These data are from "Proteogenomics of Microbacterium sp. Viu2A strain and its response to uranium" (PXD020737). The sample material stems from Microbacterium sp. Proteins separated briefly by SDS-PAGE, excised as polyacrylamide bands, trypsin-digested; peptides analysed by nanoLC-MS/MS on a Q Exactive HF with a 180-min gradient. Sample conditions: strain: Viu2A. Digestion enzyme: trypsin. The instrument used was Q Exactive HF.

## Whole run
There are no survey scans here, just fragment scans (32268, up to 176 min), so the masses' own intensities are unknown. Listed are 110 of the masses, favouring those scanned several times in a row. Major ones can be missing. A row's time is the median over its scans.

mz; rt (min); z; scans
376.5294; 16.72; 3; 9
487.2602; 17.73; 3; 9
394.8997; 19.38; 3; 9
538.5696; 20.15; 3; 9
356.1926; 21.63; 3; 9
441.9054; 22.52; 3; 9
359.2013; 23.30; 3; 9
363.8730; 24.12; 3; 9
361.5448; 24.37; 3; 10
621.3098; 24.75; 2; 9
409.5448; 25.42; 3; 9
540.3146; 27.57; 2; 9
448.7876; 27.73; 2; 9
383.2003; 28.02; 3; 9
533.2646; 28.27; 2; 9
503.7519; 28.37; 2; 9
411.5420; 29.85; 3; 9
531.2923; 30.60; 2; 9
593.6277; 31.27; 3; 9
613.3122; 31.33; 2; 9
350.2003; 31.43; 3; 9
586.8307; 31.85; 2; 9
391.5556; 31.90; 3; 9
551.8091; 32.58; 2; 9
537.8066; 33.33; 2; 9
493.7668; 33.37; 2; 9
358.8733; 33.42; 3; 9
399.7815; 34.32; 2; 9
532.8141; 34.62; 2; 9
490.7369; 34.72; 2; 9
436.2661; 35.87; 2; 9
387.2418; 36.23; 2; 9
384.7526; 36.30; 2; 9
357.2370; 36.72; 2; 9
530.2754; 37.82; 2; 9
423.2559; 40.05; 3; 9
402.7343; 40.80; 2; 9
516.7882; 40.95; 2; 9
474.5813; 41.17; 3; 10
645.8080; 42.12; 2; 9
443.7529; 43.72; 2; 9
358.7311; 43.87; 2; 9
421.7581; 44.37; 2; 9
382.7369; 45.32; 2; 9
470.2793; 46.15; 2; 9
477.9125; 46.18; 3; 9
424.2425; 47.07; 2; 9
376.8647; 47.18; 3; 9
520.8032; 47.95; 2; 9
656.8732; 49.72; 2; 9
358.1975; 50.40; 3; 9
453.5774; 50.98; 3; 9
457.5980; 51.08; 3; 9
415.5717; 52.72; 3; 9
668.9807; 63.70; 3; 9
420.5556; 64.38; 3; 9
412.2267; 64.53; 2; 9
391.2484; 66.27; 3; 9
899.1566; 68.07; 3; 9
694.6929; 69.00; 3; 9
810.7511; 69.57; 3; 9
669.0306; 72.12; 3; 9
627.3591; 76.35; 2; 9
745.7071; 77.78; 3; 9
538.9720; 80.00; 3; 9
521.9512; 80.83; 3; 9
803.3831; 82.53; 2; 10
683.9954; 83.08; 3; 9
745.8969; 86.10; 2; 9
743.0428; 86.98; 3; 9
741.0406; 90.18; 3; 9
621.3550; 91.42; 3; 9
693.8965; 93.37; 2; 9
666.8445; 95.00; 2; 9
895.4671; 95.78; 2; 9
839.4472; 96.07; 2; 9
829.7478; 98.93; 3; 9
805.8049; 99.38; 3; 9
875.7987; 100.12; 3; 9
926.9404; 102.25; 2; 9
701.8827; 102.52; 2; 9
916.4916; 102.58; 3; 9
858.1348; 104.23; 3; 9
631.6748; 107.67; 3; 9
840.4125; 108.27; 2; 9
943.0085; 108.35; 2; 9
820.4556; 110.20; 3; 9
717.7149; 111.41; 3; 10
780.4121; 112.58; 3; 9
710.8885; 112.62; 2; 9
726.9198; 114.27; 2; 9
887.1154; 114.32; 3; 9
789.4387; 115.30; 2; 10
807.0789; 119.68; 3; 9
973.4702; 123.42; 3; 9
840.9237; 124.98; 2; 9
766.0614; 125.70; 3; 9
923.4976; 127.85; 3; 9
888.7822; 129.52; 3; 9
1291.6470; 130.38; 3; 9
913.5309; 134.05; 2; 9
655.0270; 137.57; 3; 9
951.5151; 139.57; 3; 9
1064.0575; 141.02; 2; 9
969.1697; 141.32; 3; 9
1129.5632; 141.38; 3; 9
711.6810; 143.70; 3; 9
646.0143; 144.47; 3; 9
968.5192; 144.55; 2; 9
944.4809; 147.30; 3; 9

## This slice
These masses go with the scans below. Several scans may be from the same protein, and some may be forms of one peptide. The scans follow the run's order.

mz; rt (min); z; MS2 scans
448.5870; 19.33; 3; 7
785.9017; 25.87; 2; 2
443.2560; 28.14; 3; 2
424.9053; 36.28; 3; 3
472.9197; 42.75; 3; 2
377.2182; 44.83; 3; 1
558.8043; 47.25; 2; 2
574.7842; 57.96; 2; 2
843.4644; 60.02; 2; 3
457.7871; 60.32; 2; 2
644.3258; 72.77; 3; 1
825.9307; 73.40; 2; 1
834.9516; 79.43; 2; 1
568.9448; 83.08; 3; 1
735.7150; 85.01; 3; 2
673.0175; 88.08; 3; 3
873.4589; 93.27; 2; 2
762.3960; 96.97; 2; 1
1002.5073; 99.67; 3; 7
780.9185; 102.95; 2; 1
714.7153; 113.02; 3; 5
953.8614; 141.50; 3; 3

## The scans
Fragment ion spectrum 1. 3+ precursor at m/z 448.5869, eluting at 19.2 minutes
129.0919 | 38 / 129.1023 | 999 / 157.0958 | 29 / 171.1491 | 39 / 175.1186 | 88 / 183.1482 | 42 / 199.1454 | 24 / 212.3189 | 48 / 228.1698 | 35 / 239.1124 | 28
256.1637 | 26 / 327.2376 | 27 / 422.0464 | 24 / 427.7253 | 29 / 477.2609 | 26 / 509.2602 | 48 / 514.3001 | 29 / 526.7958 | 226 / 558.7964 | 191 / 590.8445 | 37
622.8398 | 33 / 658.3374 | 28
Proposed peptide: VKVVPRDEM(ox)VR (0.90)
Peak identities: y9-CH4SO++ at 526.7958, y9++ at 558.7964, y1+ at 175.1186, y8++ at 509.2602, y10-CH4SO++ at 590.8445, b2+ at 228.1698, y10++ at 622.8398, b3+ at 327.2376, y8-CH4SO++ at 477.2609

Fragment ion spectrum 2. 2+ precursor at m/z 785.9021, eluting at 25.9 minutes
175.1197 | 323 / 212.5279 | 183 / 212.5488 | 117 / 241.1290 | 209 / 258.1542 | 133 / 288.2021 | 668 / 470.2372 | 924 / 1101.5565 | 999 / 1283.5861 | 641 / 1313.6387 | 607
Proposed peptide: TRPDGQGGAVGTGELR (0.90)
Peak identities: y12+ at 1101.5565, b4+ at 470.2372, y2+ at 288.2021, b14+ at 1283.5861, y14+ at 1313.6387, y1+ at 175.1197, b2-NH3+ at 241.1290, b2+ at 258.1542

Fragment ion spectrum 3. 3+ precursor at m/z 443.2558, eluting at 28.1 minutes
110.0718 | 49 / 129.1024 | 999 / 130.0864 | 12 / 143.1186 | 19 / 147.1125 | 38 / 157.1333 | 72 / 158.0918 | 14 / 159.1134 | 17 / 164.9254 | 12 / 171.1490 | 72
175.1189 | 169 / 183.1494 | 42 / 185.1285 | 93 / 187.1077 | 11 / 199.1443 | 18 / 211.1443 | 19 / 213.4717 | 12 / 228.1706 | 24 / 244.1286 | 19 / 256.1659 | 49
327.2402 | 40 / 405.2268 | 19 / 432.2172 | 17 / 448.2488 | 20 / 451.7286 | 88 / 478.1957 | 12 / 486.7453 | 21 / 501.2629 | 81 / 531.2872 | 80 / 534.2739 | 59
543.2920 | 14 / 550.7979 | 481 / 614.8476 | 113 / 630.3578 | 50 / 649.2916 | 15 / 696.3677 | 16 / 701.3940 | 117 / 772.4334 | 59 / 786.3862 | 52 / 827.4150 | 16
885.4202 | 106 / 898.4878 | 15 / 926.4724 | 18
Against scan 1, this peptide measures about 15.99 Da lighter. Shared peaks include scan 1's b2+, b3+ and y1+. Shifted by that mass, divided by the ion's charge: that scan's y8++ to 501.2629, y9++ to 550.7979, y10++ to 614.8476.
Proposed peptide: VKVVPRDEMVR (0.99)
Peak identities: y9++ at 550.7979, y1+ at 175.1189, y10++ at 614.8476, y7-NH3+ at 885.4202, y7++ at 451.7286, y8++ at 501.2629, y4+ at 534.2739, b3+ at 327.2402, b2+ at 228.1706, y3+ at 405.2268, b2-NH3+ at 211.1443, y5+ at 649.2916, y1-NH3+ at 158.0918

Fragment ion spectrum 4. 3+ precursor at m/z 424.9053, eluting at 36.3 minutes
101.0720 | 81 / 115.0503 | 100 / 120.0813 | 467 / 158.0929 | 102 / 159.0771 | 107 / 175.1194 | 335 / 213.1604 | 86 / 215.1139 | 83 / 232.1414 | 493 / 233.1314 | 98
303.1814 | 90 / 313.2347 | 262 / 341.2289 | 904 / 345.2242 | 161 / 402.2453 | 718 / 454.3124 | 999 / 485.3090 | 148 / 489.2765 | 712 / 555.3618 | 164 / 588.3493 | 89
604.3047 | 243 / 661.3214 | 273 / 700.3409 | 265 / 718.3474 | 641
Proposed peptide: RALITGGDSGIGR (0.99)
Peak identities: b4+ at 454.3124, b3+ at 341.2289, y4+ at 402.2453, y5+ at 489.2765, y8+ at 718.3474, y2+ at 232.1414, y1+ at 175.1194, y7+ at 661.3214, y8-H2O+ at 700.3409, a3+ at 313.2347, y6+ at 604.3047, b5+ at 555.3618, y3+ at 345.2242, internal TG at 159.0771, y1-NH3+ at 158.0929, internal GG at 115.0503, y2-NH3+ at 215.1139

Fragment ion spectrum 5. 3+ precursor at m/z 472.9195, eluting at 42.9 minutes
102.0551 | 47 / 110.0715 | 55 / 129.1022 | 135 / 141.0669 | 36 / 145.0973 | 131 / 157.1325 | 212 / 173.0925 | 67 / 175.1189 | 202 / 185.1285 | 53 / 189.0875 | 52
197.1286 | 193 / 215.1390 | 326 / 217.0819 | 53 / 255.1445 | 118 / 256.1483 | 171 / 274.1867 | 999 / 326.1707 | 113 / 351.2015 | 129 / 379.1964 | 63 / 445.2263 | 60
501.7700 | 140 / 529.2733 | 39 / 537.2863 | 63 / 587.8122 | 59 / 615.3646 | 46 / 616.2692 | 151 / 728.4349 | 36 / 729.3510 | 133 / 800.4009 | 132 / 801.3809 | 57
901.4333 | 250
Proposed peptide: ELTALAGTRDDVR (0.99)
Peak identities: y2+ at 274.1867, a2+ at 215.1390, internal AL-CO at 157.1325, y1+ at 175.1189, y9++ at 501.7700, y7-H2O+ at 800.4009, internal TA-CO at 145.0973, b3-H2O+ at 326.1707, internal TA at 173.0925, y10++ at 537.2863, y8++ at 445.2263, y11++ at 587.8122, y7-NH3+ at 801.3809, internal AL at 185.1285, a1+ at 102.0551

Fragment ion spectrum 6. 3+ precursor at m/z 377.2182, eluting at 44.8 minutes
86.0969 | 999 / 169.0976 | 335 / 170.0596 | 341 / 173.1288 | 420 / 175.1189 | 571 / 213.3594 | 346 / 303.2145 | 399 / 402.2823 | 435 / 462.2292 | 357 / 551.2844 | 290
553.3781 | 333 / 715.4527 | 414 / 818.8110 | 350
Proposed peptide: M(ox)PAVAELVKR (0.90)
Peak identities: L/I immonium at 86.0969, y1+ at 175.1189, y3+ at 402.2823, y6+ at 715.4527, y2+ at 303.2145, internal PA at 169.0976, b6-CH4SO+ at 551.2844

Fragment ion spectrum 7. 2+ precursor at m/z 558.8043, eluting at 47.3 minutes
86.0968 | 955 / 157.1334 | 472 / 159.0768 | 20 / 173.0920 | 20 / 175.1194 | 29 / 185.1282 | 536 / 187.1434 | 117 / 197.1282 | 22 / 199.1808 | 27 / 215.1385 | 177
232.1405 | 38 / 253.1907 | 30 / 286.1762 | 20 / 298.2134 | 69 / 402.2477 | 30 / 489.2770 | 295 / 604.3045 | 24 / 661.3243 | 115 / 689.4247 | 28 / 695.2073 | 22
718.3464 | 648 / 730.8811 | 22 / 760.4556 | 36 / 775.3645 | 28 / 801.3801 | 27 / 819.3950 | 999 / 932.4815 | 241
Relative to scan 4, the neutral mass is about 156.10 Da lighter. The peaks in common include that scan's y1+, y2+, y4+, y5+, y6+, y7+ and y8+. Shifted by that mass: that scan's b3+ to 185.1282 (b2+ here), b4+ to 298.2134 (b3+ here).
Proposed peptide: ALITGGDSGIGR (0.99)
Peak identities: y9+ at 819.3950, L/I immonium at 86.0968, y8+ at 718.3464, b2+ at 185.1282, a2+ at 157.1334, y5+ at 489.2770, y10+ at 932.4815, internal IT at 215.1385, internal IT-CO at 187.1434, y7+ at 661.3243, b3+ at 298.2134, y2+ at 232.1405, y4+ at 402.2477, y1+ at 175.1194, y9-H2O+ at 801.3801, y6+ at 604.3045, internal IT-H2O at 197.1282, internal TG at 159.0768

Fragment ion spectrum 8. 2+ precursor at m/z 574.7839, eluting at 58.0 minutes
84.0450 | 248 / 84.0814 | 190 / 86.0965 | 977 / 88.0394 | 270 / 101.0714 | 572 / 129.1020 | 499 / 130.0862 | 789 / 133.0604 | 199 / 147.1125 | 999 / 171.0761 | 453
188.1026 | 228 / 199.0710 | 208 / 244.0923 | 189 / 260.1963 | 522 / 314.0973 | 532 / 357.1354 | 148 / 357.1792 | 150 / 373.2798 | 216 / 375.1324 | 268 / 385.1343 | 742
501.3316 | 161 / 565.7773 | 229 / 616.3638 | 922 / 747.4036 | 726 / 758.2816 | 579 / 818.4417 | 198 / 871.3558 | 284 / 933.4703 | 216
Proposed peptide: QSDAMDQLIK (0.99)
Peak identities: y1+ at 147.1125, L/I immonium at 86.0965, y5+ at 616.3638, y1-NH3+ at 130.0862, b4-NH3+ at 385.1343, y6+ at 747.4036, b7-H2O+ at 758.2816, a1+ at 101.0714, b3-NH3+ at 314.0973, y2+ at 260.1963, y1-H2O+ at 129.1020, b8-H2O+ at 871.3558, D immonium at 88.0394, internal MDQ at 375.1324, Q-NH3 immonium at 84.0450, parent-H2O++ at 565.7773, a2+ at 188.1026, y8+ at 933.4703, y3+ at 373.2798, b2-NH3+ at 199.0710, y7+ at 818.4417, K-NH3 immonium at 84.0814, internal DQ at 244.0923

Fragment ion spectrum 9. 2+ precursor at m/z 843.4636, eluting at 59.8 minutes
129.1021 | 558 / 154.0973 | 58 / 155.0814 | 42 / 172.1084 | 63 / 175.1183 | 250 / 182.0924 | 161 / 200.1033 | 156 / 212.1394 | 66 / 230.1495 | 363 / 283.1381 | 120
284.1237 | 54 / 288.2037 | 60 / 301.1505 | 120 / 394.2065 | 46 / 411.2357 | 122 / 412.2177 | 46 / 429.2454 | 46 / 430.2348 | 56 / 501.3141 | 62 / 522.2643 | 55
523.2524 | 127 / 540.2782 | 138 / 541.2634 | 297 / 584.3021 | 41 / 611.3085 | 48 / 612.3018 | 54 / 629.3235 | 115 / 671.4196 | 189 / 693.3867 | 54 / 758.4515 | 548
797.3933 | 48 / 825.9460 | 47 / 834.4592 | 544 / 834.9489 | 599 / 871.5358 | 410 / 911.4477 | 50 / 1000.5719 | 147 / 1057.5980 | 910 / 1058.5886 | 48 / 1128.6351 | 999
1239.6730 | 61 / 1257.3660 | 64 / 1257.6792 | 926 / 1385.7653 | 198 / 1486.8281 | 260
Proposed peptide: QATKEAGEISGLNVLR (0.99)
Peak identities: y11+ at 1128.6351, y12+ at 1257.6792, y10+ at 1057.5980, parent-NH3++ at 834.9489, y7+ at 758.4515, parent-H2O++ at 834.4592, y8+ at 871.5358, internal TK at 230.1495, b5-NH3+ at 541.2634, y14+ at 1486.8281, y1+ at 175.1183, y13+ at 1385.7653, y6+ at 671.4196, b2-H2O+ at 182.0924, b2+ at 200.1033, y9+ at 1000.5719, b5-H2O+ at 540.2782, b4-H2O+ at 411.2357, b3-H2O+ at 283.1381, b3+ at 301.1505, b6+ at 629.3235, internal TK-H2O at 212.1394, a2+ at 172.1084, y4+ at 501.3141, y12-H2O+ at 1239.6730, y2+ at 288.2037, b3-NH3+ at 284.1237, b6-NH3+ at 612.3018, y13++ at 693.3867, b9-NH3+ at 911.4477, b6-H2O+ at 611.3085, b4-NH3+ at 412.2177, b4+ at 429.2454, b12-H2O++ at 584.3021

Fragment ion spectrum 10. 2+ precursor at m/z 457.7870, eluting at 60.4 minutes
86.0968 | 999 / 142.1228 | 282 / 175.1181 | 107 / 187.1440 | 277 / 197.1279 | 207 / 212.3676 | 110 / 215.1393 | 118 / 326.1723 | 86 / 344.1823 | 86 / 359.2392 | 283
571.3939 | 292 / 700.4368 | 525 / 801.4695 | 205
Proposed peptide: ITELVAIR (0.99)
Peak identities: L/I immonium at 86.0968, y6+ at 700.4368, y5+ at 571.3939, y3+ at 359.2392, a2+ at 187.1440, b2-H2O+ at 197.1279, b2+ at 215.1393, y1+ at 175.1181, b3-H2O+ at 326.1723, b3+ at 344.1823

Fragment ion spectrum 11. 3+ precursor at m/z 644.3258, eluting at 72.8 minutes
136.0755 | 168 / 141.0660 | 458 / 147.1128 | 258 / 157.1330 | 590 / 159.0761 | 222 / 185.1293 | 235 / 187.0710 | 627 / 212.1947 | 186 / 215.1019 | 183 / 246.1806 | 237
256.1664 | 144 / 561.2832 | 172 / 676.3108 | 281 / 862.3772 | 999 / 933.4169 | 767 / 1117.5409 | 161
Proposed peptide: ADVDALKTALAGEDDEAVK (0.90)
Peak identities: y8+ at 862.3772, y9+ at 933.4169, b2+ at 187.0710, internal AL-CO at 157.1330, y6+ at 676.3108, y1+ at 147.1128, y2+ at 246.1806, internal AL at 185.1293, a2+ at 159.0761, internal DV at 215.1019, y5+ at 561.2832, y11+ at 1117.5409, internal ALA at 256.1664

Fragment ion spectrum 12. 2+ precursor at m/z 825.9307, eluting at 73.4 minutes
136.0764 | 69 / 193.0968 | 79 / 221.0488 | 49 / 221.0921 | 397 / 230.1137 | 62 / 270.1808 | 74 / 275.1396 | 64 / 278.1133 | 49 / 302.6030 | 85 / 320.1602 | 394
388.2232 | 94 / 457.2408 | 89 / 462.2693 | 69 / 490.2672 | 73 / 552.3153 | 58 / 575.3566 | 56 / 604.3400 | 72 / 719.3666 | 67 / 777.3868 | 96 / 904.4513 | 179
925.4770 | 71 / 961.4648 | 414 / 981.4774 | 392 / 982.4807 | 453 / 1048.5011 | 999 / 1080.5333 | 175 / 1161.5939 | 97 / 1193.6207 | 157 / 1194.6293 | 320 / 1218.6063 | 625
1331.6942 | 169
Proposed peptide: GYVLGISGGQDSTLAGR (0.90)
Peak identities: y11+ at 1048.5011, y13+ at 1218.6063, y10+ at 961.4648, b2+ at 221.0921, b3+ at 320.1602, y9+ at 904.4513, y14+ at 1331.6942, y12+ at 1161.5939, a2+ at 193.0968, internal VLG at 270.1808, b5+ at 490.2672, y6+ at 604.3400, Y immonium at 136.0764, a5+ at 462.2693, y7+ at 719.3666
Probably co-isolated: TGAAGVLVGFGGGAASTTR, 2+, precursor 825.44. Ions: b3+ at 230.1137, b6+ at 457.2408, y9+ at 777.3868, y11+ at 981.4774, y13+ at 1193.6207

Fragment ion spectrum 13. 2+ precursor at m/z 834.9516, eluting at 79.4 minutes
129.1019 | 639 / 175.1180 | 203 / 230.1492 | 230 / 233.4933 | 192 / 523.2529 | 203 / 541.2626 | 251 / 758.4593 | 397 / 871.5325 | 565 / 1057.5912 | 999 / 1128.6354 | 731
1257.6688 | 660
Compared with scan 9, the neutral mass is about 17.02 Da lighter. Recurring here: that scan's y1+, y7+, y8+, y10+, y11+ and y12+.
Proposed peptide: (pyro)-QATKEAGEISGLNVLR (0.90)
Peak identities: y10+ at 1057.5912, y11+ at 1128.6354, y12+ at 1257.6688, y8+ at 871.5325, y7+ at 758.4593, b5+ at 541.2626, internal TK at 230.1492, y1+ at 175.1180, b5-H2O+ at 523.2529

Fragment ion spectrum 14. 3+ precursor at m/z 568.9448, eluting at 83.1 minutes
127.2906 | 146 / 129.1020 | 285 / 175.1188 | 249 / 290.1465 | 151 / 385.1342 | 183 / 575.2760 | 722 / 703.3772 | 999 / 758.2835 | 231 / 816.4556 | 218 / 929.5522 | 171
Against scan 8, this peptide measures about 556.26 Da heavier. Shifted by that mass: that scan's y1+ to 703.3772 (y6+ here), y2+ to 816.4556 (y7+ here), y3+ to 929.5522 (y8+ here).
Proposed peptide: QSDAMDQLIKGVEDR (0.90)
Peak identities: y6+ at 703.3772, y5+ at 575.2760, y1+ at 175.1188, b7-H2O+ at 758.2835, y7+ at 816.4556, b4-NH3+ at 385.1342, y8+ at 929.5522, y2+ at 290.1465

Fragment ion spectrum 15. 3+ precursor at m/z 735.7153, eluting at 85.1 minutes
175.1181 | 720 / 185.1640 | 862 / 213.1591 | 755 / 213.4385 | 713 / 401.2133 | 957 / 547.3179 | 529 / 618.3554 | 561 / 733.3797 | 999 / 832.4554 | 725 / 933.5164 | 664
Proposed peptide: VLSDNWKGEATATVDATLASR (0.90)
Peak identities: y7+ at 733.3797, a2+ at 185.1640, b2+ at 213.1591, y8+ at 832.4554, y1+ at 175.1181, y6+ at 618.3554, y5+ at 547.3179

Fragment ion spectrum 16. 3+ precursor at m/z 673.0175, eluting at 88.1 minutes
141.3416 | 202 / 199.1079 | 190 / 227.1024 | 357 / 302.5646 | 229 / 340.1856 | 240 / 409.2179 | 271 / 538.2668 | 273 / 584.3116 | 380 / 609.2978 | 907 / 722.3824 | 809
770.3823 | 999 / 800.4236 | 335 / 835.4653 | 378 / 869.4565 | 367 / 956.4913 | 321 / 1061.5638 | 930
Proposed peptide: DRAAVAEGVSPELLAEYAR (0.99)
Peak identities: b8+ at 770.3823, y9+ at 1061.5638, y5+ at 609.2978, y6+ at 722.3824, b6+ at 584.3116, y7+ at 835.4653, b9+ at 869.4565, internal PE at 227.1024, b10+ at 956.4913, y4+ at 538.2668, y3+ at 409.2179, internal PEL at 340.1856, internal PE-CO at 199.1079

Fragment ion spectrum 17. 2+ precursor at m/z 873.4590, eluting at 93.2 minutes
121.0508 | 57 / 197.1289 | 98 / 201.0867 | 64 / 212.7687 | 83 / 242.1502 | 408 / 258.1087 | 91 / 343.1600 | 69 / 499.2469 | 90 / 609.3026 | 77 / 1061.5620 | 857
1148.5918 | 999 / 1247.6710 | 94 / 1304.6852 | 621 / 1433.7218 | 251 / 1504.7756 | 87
Against scan 16, the neutral mass is about 271.13 Da lighter. Shared peaks include scan 16's y5+ and y9+. Shifted by that mass: scan 16's b8+ to 499.2469 (b6+ here).
Proposed peptide: AAVAEGVSPELLAEYAR (0.90)
Peak identities: y10+ at 1148.5918, y9+ at 1061.5620, y12+ at 1304.6852, b3+ at 242.1502, y13+ at 1433.7218, y11+ at 1247.6710, internal AEG at 258.1087, b6+ at 499.2469, y14+ at 1504.7756, y5+ at 609.3026, internal AE at 201.0867

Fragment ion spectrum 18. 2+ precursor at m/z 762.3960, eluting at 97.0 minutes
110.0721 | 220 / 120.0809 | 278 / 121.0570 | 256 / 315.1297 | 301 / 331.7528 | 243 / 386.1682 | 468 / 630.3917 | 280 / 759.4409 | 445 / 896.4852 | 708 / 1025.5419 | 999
Proposed peptide: DAQALEHELASLAR (0.90)
Peak identities: y9+ at 1025.5419, y8+ at 896.4852, b4+ at 386.1682, y7+ at 759.4409, b3+ at 315.1297, y6+ at 630.3917, H immonium at 110.0721

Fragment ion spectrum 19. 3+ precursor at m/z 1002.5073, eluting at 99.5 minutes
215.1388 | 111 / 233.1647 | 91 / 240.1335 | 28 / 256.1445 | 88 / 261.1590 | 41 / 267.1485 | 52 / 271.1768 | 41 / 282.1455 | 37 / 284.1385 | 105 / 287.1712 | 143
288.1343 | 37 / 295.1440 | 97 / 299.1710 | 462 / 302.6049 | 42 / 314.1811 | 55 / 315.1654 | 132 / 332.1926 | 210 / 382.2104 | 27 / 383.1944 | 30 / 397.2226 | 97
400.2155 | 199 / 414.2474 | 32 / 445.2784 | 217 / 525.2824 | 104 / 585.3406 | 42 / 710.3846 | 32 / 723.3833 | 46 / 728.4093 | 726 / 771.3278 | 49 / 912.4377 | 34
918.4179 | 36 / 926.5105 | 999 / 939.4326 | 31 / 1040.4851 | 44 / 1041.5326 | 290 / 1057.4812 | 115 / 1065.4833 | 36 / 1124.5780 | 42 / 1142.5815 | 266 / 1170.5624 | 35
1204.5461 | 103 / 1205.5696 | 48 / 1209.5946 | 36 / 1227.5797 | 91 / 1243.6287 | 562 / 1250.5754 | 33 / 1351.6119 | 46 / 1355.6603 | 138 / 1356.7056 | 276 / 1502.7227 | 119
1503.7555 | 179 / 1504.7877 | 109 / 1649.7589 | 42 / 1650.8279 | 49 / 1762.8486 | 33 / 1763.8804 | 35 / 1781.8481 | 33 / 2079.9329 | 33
Proposed peptide: NAITGKPEGTNGSQFFITTDPTPWLQGK (0.99)
Peak identities: y8+ at 926.5105, y6+ at 728.4093, y11+ at 1243.6287, b3+ at 299.1710, y9+ at 1041.5326, y12+ at 1356.7056, y10+ at 1142.5815, y4+ at 445.2784, y3+ at 332.1926, b4+ at 400.2155, y13+ at 1503.7555, internal TGK at 287.1712, b14+ at 1355.6603, y3-NH3+ at 315.1654, b15+ at 1502.7227, internal IT at 215.1388, internal PW at 284.1385, internal PWLQ at 525.2824, internal PWL at 397.2226, internal FF at 295.1440, internal FI-CO at 233.1647, b13+ at 1227.5797, internal PW-CO at 256.1445, y3-H2O+ at 314.1811, internal FF-CO at 267.1485, y14+ at 1650.8279, internal PTPWLQ at 723.3833, b20++ at 1040.4851, b6+ at 585.3406, b16+ at 1649.7589, y10-H2O+ at 1124.5780, internal FI at 261.1590, a3+ at 271.1768, b3-NH3+ at 282.1455, b13-H2O+ at 1209.5946, b17+ at 1762.8486, b4-NH3+ at 383.1944, b4-H2O+ at 382.2104

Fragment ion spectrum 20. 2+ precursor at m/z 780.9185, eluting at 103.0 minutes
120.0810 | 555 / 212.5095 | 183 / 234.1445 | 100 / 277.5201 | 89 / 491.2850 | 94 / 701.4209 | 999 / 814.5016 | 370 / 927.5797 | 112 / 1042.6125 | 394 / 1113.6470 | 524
Proposed peptide: FGDGAADILPLSGLSK (0.90)
Peak identities: y7+ at 701.4209, F immonium at 120.0810, y11+ at 1113.6470, y10+ at 1042.6125, y8+ at 814.5016, y9+ at 927.5797, y2+ at 234.1445, y5+ at 491.2850

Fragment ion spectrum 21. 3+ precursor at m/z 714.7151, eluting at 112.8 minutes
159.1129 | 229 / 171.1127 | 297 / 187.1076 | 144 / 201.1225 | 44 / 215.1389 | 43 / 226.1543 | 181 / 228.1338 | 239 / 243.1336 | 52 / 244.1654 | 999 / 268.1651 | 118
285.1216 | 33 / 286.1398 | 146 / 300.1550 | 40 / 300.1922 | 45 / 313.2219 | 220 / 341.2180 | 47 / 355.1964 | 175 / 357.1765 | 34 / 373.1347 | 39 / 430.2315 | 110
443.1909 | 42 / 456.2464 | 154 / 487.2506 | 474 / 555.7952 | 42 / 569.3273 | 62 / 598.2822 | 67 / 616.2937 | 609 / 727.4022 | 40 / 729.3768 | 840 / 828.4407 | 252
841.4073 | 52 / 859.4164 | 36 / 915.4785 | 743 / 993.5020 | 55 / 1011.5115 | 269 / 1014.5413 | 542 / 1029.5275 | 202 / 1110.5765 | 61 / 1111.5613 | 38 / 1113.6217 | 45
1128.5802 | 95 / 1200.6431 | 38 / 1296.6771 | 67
Proposed peptide: AVGIDLGTTNSVVSVLEGGEPK (0.99)
Peak identities: y2+ at 244.1654, y7+ at 729.3768, y9+ at 915.4785, y6+ at 616.2937, y10+ at 1014.5413, y5+ at 487.2506, b2+ at 171.1127, b11-H2O+ at 1011.5115, b9+ at 828.4407, b3+ at 228.1338, a4+ at 313.2219, b11+ at 1029.5275, y2-H2O+ at 226.1543, y3-H2O+ at 355.1964, b5+ at 456.2464, internal GID at 286.1398, y3++ at 187.1076, y4+ at 430.2315, b12+ at 1128.5802, y6-H2O+ at 598.2822, b14-H2O+ at 1296.6771, b6+ at 569.3273, b12-H2O+ at 1110.5765, internal LE at 243.1336, b4+ at 341.2180, y11+ at 1113.6217, internal SVL at 300.1922, internal LE-CO at 215.1389, b8+ at 727.4022, internal LEG at 300.1550, internal EGGE at 373.1347, y12+ at 1200.6431, b12-NH3+ at 1111.5613, internal LEGG at 357.1765

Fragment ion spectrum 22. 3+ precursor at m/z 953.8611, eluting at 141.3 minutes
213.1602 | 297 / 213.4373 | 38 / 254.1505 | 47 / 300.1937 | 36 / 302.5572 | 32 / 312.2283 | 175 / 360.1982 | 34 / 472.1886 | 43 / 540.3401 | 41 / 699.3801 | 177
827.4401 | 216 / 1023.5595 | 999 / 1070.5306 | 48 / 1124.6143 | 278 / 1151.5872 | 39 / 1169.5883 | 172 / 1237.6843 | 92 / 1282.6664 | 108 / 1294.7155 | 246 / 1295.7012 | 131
Proposed peptide: IVVLDSPQMDALVALGITPVGAPEIGAGR (0.90)
Peak identities: y11+ at 1023.5595, b2+ at 213.1602, y12+ at 1124.6143, y14+ at 1294.7155, y9+ at 827.4401, y7+ at 699.3801, b3+ at 312.2283, b11+ at 1169.5883, b12+ at 1282.6664, y13+ at 1237.6843, internal PVG at 254.1505, internal PQMD at 472.1886, b5+ at 540.3401, b11-H2O+ at 1151.5872, y4+ at 360.1982

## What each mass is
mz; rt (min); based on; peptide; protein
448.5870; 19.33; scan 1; VKVVPRDEM(ox)VR; ferredoxin--NADP(+) reductase (A0AAJ5SKX8)
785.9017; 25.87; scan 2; TRPDGQGGAVGTGELR; ferredoxin--NADP(+) reductase (A0AAJ5SKX8)
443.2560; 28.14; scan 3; VKVVPRDEMVR; ferredoxin--NADP(+) reductase (A0AAJ5SKX8)
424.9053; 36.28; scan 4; RALITGGDSGIGR; NAD(P)-dependent oxidoreductase (A0A4Y4B7C3)
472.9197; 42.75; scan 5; ELTALAGTRDDVR; C4-type zinc ribbon domain-containing protein (A0ACD4BBL3)
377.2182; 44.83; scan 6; M(ox)PAVAELVKR; dnaK
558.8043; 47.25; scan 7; ALITGGDSGIGR; NAD(P)-dependent oxidoreductase (A0A4Y4B7C3)
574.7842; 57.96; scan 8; QSDAMDQLIK; Iron siderophore-binding protein (A0A4Y4B727)
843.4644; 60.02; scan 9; QATKEAGEISGLNVLR; dnaK
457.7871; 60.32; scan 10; ITELVAIR; C4-type zinc ribbon domain-containing protein (A0ACD4BBL3)
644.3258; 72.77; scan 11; ADVDALKTALAGEDDEAVK; dnaK
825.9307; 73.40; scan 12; GYVLGISGGQDSTLAGR; nadE
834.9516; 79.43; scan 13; (pyro)-QATKEAGEISGLNVLR; dnaK
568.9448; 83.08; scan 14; QSDAMDQLIKGVEDR; Iron siderophore-binding protein (A0A4Y4B727)
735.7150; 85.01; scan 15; VLSDNWKGEATATVDATLASR; Phosphate-specific transport system accessory protein PhoU (A0A4Y4B596)
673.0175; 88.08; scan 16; DRAAVAEGVSPELLAEYAR; C4-type zinc ribbon domain-containing protein (A0ACD4BBL3)
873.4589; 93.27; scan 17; AAVAEGVSPELLAEYAR; C4-type zinc ribbon domain-containing protein (A0ACD4BBL3)
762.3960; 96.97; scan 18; DAQALEHELASLAR; C4-type zinc ribbon domain-containing protein (A0ACD4BBL3)
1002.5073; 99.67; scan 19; NAITGKPEGTNGSQFFITTDPTPWLQGK; Peptidyl-prolyl cis-trans isomerase (A0A4Y4B4N0)
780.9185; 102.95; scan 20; FGDGAADILPLSGLSK; nadE
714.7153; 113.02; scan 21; AVGIDLGTTNSVVSVLEGGEPK; dnaK
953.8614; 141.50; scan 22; IVVLDSPQMDALVALGITPVGAPEIGAGR; Iron siderophore-binding protein (A0A4Y4B727)

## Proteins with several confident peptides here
- Scans 1, 2 and 3: 2 peptides of ferredoxin--NADP(+) reductase (PWF71_13845, A0AAJ5SKX8, Microbacterium maritypicum). These scans cover residues 296-311 and 442-452 of its 457 residues.
- Scans 4 and 7: 2 peptides of NAD(P)-dependent oxidoreductase (F6W70_02500, A0A4Y4B7C3, Microbacterium maritypicum). These scans cover residues 52-64 of its 294 residues.
- Scans 5, 10, 16, 17 and 18: 5 peptides of C4-type zinc ribbon domain-containing protein (NMQ05_08280, A0ACD4BBL3, Microbacterium maritypicum). These scans cover residues 37-44, 50-62, 94-107 and 168-186 of its 244 residues.
- Scans 6, 9, 11, 13 and 21: 4 peptides of Molecular chaperone DnaK (dnaK, A0ACD4B5A9, Microbacterium maritypicum). These scans cover residues 4-25, 128-143, 322-331 and 543-561 of its 621 residues.
- Scans 8, 14 and 22: 3 peptides of Iron siderophore-binding protein (MLI01_24830, A0A4Y4B727, Microbacterium maritypicum). These scans cover residues 65-93 and 171-185 of its 318 residues.
- Scans 12 and 20: 2 peptides of NH(3)-dependent NAD(+) synthetase (nadE, A0AAJ6APX8, Microbacterium maritypicum). These scans cover residues 41-57 and 172-187 of its 272 residues.